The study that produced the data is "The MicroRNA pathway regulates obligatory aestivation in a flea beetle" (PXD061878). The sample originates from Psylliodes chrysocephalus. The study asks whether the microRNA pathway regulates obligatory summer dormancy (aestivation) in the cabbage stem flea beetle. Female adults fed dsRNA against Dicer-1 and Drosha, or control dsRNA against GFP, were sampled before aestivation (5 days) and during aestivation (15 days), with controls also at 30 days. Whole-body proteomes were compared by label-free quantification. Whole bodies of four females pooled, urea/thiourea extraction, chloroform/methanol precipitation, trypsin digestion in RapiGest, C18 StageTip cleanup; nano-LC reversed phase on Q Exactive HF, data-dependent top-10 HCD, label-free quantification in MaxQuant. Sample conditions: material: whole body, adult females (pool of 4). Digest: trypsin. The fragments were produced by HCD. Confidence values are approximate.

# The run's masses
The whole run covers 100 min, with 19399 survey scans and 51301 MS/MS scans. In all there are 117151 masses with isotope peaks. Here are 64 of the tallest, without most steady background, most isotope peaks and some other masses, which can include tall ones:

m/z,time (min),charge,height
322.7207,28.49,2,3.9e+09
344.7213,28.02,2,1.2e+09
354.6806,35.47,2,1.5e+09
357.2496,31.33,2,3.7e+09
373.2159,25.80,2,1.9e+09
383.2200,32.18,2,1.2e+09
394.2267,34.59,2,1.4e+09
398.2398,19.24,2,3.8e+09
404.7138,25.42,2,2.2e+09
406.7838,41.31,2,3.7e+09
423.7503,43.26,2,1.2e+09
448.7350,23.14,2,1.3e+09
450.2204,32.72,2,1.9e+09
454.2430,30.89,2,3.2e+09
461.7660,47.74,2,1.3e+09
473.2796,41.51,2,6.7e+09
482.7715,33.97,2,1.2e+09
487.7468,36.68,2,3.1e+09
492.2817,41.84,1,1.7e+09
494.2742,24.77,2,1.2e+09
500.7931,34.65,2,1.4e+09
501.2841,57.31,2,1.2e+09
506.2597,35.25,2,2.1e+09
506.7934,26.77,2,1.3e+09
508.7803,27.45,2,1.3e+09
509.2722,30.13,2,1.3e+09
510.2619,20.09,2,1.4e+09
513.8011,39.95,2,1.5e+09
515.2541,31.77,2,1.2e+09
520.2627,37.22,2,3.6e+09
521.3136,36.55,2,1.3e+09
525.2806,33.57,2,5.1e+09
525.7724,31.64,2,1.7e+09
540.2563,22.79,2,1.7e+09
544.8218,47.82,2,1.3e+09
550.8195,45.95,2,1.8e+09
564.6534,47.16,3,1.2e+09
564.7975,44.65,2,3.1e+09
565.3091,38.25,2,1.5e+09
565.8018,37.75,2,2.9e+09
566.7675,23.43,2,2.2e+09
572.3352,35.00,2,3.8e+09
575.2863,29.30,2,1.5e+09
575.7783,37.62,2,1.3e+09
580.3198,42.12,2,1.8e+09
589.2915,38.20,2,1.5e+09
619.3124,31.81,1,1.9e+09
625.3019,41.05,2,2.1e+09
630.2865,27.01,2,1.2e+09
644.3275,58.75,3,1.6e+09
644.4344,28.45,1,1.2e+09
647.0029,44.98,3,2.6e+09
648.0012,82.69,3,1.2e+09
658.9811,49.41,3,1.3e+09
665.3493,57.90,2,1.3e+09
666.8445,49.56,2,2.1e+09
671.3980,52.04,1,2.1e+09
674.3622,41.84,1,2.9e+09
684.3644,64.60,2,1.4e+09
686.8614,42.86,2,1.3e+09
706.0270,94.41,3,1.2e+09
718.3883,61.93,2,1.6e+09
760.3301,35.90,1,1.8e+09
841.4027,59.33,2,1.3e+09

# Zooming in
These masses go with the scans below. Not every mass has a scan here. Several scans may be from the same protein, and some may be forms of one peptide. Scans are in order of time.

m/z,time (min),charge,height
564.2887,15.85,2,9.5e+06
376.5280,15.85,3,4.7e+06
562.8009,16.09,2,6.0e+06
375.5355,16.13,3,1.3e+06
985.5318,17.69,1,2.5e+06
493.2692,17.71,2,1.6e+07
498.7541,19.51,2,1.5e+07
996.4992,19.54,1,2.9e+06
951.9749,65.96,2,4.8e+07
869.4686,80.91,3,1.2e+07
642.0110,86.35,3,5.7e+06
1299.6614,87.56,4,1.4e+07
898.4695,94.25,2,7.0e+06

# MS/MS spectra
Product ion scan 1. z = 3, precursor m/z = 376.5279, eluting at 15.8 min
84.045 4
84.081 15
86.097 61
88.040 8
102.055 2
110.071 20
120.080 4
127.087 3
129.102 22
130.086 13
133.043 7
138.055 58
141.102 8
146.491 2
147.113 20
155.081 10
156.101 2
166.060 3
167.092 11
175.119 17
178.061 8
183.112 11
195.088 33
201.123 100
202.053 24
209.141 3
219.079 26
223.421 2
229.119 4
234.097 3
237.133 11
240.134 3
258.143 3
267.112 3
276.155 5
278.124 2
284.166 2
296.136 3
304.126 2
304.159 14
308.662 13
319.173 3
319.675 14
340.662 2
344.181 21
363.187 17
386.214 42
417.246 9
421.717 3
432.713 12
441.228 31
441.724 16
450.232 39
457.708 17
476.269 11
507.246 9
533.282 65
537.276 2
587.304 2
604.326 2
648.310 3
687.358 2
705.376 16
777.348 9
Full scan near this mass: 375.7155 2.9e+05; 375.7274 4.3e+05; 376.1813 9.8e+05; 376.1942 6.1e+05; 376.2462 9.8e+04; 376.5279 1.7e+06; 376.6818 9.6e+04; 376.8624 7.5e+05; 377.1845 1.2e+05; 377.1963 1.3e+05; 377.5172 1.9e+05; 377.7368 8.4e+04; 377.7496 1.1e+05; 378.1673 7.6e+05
Top candidate: DLGHTQISEK (0.99)
Fragment assignments: 84.05 imm. E-H2O; 84.08 imm. K-NH3; 86.10 imm. L/I; 88.04 a1; 102.06 imm. E; 110.07 imm. H; 129.10 y1-H2O; 130.09 y1-NH3; 147.11 y1; 167.09 internal GH-CO; 195.09 internal GH; 201.12 a2; 229.12 b2; 258.14 a3; 276.16 y2; 278.12 internal GHT-H2O; 296.14 internal GHT; 363.19 y3; 421.72 y7^2; 441.23 y8-H2O^2; 441.72 y8-NH3^2; 450.23 y8^2; 476.27 y4; 587.30 y5-NH3; 604.33 y5; 687.36 y6-H2O; 705.38 y6

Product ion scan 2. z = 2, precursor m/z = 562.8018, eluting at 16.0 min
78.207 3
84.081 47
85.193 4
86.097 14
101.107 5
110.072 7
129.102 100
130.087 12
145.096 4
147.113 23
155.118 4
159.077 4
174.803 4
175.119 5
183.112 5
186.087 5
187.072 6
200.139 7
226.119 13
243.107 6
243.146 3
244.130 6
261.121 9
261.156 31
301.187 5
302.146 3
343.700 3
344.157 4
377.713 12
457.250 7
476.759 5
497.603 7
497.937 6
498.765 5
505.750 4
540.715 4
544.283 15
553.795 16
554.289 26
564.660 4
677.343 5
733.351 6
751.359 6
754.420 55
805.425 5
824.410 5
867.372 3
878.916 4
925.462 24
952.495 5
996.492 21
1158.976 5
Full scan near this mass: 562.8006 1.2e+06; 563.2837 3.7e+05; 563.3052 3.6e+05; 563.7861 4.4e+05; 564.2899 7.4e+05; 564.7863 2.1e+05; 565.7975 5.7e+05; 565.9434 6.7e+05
Top candidate: KATFDSTINK (0.99)
Fragment assignments: 84.08 imm. K-NH3; 86.10 imm. L/I; 101.11 a1; 129.10 y1-H2O; 130.09 y1-NH3; 147.11 y1; 183.11 b2-NH3; 200.14 b2; 243.15 y2-H2O; 244.13 y2-NH3; 261.16 y2; 301.19 b3; 553.80 prec-H2O^2; 554.29 prec-NH3^2; 677.34 y6; 733.35 b7-H2O; 751.36 b7; 824.41 y7; 925.46 y8; 996.49 y9

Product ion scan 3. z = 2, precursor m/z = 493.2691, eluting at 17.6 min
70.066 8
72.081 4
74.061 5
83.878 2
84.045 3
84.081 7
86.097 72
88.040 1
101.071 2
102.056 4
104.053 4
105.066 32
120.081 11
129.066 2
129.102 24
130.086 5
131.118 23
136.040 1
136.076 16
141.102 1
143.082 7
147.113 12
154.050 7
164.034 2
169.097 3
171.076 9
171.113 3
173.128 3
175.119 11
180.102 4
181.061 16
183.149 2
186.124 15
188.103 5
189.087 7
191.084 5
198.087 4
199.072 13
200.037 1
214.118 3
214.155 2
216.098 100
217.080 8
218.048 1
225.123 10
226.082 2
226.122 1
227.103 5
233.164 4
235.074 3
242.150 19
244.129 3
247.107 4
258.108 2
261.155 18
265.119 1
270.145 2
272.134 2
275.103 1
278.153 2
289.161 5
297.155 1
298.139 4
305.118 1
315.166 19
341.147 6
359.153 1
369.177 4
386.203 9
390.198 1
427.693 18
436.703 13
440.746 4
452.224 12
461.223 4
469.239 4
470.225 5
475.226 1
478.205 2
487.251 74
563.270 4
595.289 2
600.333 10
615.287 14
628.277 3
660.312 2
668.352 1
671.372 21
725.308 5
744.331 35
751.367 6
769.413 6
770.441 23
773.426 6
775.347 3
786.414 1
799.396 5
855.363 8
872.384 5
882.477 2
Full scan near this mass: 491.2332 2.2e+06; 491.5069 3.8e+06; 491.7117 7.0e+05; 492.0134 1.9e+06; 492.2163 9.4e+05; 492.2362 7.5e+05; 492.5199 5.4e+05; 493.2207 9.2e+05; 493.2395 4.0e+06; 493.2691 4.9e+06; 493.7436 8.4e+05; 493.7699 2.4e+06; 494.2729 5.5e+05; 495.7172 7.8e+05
Top candidate: SQVAIPENK (0.99)
Fragment assignments: 70.07 imm. P; 72.08 imm. V; 84.05 imm. E-H2O; 84.08 imm. K-NH3; 86.10 imm. L/I; 101.07 imm. Q; 102.06 imm. E; 129.10 y1-H2O; 130.09 y1-NH3; 147.11 y1; 171.11 internal VA; 188.10 a2; 198.09 b2-H2O; 199.07 b2-NH3; 216.10 b2; 227.10 internal PE; 244.13 y4^2; 261.16 y2; 297.16 b3-H2O; 298.14 b3-NH3; 315.17 b3; 341.15 internal PEN; 369.18 b4-NH3; 386.20 b4; 390.20 y3; 440.75 y8-H2O^2; 469.24 y4-H2O; 470.23 y4-NH3; 487.25 y4; 600.33 y5; 671.37 y6; 770.44 y7

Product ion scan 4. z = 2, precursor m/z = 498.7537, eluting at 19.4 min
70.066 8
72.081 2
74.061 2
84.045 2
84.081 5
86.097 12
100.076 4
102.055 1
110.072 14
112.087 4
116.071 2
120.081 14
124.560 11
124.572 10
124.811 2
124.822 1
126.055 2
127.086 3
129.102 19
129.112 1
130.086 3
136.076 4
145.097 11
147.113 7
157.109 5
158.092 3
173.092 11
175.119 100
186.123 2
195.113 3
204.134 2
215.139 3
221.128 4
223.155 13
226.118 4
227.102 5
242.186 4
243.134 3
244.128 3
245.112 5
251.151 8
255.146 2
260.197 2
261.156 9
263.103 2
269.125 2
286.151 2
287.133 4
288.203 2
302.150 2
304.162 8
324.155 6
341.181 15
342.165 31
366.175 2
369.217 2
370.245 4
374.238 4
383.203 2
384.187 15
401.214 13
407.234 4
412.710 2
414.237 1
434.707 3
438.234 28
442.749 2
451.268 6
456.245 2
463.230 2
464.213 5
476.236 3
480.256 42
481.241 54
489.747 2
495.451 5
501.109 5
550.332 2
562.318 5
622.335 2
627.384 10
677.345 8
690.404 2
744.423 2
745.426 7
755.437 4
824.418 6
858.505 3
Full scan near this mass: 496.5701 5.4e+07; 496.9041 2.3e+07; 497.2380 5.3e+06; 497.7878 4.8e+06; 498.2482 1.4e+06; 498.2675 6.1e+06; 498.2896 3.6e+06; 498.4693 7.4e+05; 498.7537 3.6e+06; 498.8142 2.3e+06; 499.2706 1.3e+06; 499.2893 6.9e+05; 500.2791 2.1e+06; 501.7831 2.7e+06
Compared with scan 2, this peptide measures about 128.10 Da lighter. Recurring here: scan 2's y1, y2, y6 and y7. Shifted by that mass: scan 2's b3 to 173.09 (b2 here).
Top candidate: ATFDSTINK (0.99)
Fragment assignments: 74.06 imm. T; 84.08 imm. K-NH3; 86.10 imm. L/I; 120.08 imm. F; 129.10 y1-H2O; 130.09 y1-NH3; 145.10 a2; 147.11 y1; 173.09 b2; 244.13 y2-NH3; 261.16 y2; 302.15 b3-H2O; 374.24 y3; 412.71 y7^2; 463.23 y8^2; 489.75 prec-H2O^2; 562.32 y5; 677.35 y6; 824.42 y7

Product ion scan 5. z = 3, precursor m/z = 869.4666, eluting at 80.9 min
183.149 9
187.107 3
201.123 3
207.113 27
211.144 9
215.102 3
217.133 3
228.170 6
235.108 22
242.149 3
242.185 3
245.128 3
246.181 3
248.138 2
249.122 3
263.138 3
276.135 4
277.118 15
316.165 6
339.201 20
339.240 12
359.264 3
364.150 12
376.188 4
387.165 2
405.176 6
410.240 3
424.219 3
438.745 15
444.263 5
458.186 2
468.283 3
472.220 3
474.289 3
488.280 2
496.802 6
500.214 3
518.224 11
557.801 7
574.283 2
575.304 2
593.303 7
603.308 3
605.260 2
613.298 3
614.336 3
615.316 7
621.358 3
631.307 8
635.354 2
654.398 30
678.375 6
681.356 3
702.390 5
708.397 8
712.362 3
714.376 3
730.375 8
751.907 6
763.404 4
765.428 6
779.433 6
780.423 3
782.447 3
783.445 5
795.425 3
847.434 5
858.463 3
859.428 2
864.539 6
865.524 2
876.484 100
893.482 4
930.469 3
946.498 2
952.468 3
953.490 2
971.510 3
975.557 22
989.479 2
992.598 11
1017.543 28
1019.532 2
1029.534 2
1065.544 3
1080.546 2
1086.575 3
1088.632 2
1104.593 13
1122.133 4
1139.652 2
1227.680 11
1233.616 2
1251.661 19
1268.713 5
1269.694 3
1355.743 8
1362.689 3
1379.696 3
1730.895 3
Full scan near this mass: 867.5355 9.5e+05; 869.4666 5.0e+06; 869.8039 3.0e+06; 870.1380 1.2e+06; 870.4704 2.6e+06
Top candidate: SFEPLKPFAPLQFEVPASFDLVK (0.99)
Fragment assignments: 183.15 internal PL-CO; 207.11 a2; 211.14 internal PL; 217.13 internal PF-CO; 228.17 y2-H2O; 235.11 b2; 242.15 internal LQ; 242.19 internal LK; 245.13 internal PF; 246.18 y2; 248.14 internal QF-CO; 249.12 internal FE-CO; 276.14 internal QF; 277.12 internal FE; 316.17 internal PFA; 339.20 internal PLQ; 339.24 internal PLK; 359.26 y3; 364.15 b3; 376.19 internal FEV; 387.17 internal QFE-H2O; 405.18 internal QFE; 410.24 internal APLQ; 438.75 y8^2; 444.26 internal KPFA; 468.28 internal EPLK; 474.29 y4; 488.28 y9^2; 518.22 internal PASFD; 557.80 b10^2; 574.28 b5; 614.34 b11^2; 615.32 internal PLQFE; 621.36 y5; 631.31 internal PASFDL; 654.40 internal PLKPFA; 678.38 b12^2; 681.36 y12-H2O^2; 702.39 b6; 708.40 y6; 751.91 b13^2; 779.43 y7; 795.43 y14^2; 858.46 y8-H2O; 876.48 y8; 946.50 b8; 975.56 y9; 1017.54 b9; 1086.58 y10-H2O; 1104.59 y10; 1122.13 y20^2; 1227.68 b11; 1251.66 y11; 1355.74 b12; 1362.69 y12-NH3; 1379.70 y12; 1730.90 b15

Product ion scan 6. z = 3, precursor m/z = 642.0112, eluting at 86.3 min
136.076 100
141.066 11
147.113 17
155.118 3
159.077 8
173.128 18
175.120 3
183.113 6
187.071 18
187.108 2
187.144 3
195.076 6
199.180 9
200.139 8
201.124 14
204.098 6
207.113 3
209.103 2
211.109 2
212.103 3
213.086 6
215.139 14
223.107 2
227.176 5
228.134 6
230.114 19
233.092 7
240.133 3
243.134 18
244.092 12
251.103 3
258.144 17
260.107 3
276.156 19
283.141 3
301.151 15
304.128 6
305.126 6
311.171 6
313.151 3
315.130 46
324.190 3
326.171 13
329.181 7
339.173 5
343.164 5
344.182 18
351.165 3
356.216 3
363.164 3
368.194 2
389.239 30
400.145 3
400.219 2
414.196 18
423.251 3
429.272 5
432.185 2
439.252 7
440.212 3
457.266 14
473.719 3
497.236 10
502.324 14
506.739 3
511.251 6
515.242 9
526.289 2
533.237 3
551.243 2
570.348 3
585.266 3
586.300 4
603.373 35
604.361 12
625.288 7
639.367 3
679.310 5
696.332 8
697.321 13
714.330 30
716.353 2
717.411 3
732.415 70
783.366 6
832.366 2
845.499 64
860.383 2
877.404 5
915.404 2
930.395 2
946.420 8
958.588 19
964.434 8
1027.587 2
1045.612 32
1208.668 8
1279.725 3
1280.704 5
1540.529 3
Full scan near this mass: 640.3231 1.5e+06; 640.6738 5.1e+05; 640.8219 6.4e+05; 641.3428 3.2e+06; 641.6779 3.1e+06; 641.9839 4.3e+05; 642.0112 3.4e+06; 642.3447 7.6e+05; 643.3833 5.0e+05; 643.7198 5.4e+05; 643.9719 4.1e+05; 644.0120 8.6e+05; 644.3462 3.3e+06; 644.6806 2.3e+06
Top candidate: no peptide assigned

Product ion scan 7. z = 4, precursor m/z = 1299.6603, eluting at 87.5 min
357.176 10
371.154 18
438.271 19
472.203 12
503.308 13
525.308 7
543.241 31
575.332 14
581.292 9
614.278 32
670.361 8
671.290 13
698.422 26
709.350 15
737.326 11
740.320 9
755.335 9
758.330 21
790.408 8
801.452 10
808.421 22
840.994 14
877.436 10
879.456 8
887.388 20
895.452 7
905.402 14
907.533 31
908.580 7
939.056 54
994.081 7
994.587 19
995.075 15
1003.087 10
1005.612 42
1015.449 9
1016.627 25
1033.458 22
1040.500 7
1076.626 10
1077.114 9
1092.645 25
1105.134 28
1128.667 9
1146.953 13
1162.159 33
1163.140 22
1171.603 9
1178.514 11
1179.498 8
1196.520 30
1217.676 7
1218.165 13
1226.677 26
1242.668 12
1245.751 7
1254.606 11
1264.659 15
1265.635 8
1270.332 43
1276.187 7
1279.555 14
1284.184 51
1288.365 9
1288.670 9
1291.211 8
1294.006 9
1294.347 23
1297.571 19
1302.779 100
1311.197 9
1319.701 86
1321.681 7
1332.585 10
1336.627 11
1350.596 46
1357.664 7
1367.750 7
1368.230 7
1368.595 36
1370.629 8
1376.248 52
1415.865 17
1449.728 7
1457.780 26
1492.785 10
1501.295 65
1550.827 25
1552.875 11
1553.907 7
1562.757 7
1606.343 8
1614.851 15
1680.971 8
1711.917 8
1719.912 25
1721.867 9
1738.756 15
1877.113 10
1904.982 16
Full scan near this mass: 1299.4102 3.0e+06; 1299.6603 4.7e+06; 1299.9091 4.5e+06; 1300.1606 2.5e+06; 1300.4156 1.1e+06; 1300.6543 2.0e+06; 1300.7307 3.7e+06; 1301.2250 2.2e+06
Top candidate: unassigned

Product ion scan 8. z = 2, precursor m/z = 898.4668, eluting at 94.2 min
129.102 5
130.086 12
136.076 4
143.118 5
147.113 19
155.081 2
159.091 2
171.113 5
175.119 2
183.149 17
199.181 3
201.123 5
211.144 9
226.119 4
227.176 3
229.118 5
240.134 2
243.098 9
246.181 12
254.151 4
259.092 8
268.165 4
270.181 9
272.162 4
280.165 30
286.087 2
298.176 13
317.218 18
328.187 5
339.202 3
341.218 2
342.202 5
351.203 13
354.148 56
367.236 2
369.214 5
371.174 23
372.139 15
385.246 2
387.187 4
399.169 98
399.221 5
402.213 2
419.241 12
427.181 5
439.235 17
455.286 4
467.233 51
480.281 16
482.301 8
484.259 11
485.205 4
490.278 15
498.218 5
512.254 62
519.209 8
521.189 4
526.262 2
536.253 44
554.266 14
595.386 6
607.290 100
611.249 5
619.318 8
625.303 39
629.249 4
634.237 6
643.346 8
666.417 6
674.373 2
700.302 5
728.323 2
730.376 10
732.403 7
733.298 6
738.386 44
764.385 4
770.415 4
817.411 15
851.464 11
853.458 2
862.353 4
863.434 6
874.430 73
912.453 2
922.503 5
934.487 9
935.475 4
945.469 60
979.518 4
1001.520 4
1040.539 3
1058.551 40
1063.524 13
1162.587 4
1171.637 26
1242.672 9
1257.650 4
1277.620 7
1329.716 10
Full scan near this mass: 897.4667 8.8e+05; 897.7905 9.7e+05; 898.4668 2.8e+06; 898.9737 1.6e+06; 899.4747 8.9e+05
Top candidate: C[+39.9949]LPLSALLAGSSYYAVK (0.75)
Fragment assignments: 129.10 y1-H2O; 130.09 y1-NH3; 136.08 imm. Y; 143.12 internal AV-CO; 147.11 y1; 171.11 internal AV; 183.15 internal LP-CO; 199.18 internal LL-CO; 201.12 internal LS; 211.14 internal LP; 227.18 internal LL; 246.18 y2; 254.15 internal LSA-H2O; 272.16 internal LSA; 280.17 internal PLS-H2O; 298.18 internal PLS; 317.22 y3; 354.15 b3; 369.21 internal PLSA; 385.25 internal LSAL; 439.24 a4; 467.23 b4; 480.28 y4; 482.30 internal PLSAL; 485.21 internal SYYA; 536.25 b5-H2O; 554.27 b5; 607.29 b6-H2O; 625.30 b6; 643.35 y5; 730.38 y6; 738.39 b7; 817.41 y7; 851.46 b8; 874.43 y8; 922.50 b9; 945.47 y9; 979.52 b10; 1040.54 y10-H2O; 1058.55 y10; 1171.64 y11; 1242.67 y12; 1329.72 y13

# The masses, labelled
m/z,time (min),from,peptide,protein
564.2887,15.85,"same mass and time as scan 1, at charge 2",DLGHTQISEK,Uncharacterized protein (A0A9P0CXP6)
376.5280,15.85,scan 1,DLGHTQISEK,Uncharacterized protein (A0A9P0CXP6)
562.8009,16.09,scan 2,KATFDSTINK,Uncharacterized protein (A0A9P0CXP6)
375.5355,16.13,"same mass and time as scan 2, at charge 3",KATFDSTINK,Uncharacterized protein (A0A9P0CXP6)
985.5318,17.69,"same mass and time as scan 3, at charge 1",SQVAIPENK,Uncharacterized protein (A0A9P0CXP6)
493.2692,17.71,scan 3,SQVAIPENK,Uncharacterized protein (A0A9P0CXP6)
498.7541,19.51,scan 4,ATFDSTINK,Uncharacterized protein (A0A9P0CXP6)
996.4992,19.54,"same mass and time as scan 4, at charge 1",ATFDSTINK,Uncharacterized protein (A0A9P0CXP6)
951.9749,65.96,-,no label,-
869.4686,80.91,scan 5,SFEPLKPFAPLQFEVPASFDLVK,Uncharacterized protein (A0A9P0CXP6)
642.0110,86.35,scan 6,no label,-
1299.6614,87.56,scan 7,no label,-
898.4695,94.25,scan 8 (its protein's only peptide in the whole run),C[+39.9949]LPLSALLAGSSYYAVK (uncertain),"OCIA domain-containing protein (A0A9P0CQV3), if the peptide is right (rests on one peptide)"

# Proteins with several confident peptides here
- Scans 1, 2, 3, 4 and 5: 5 peptides of Uncharacterized protein (PSYICH_LOCUS9432, A0A9P0CXP6). These scans cover residues 4-12, 39-58 and 120-142 of its 351 residues.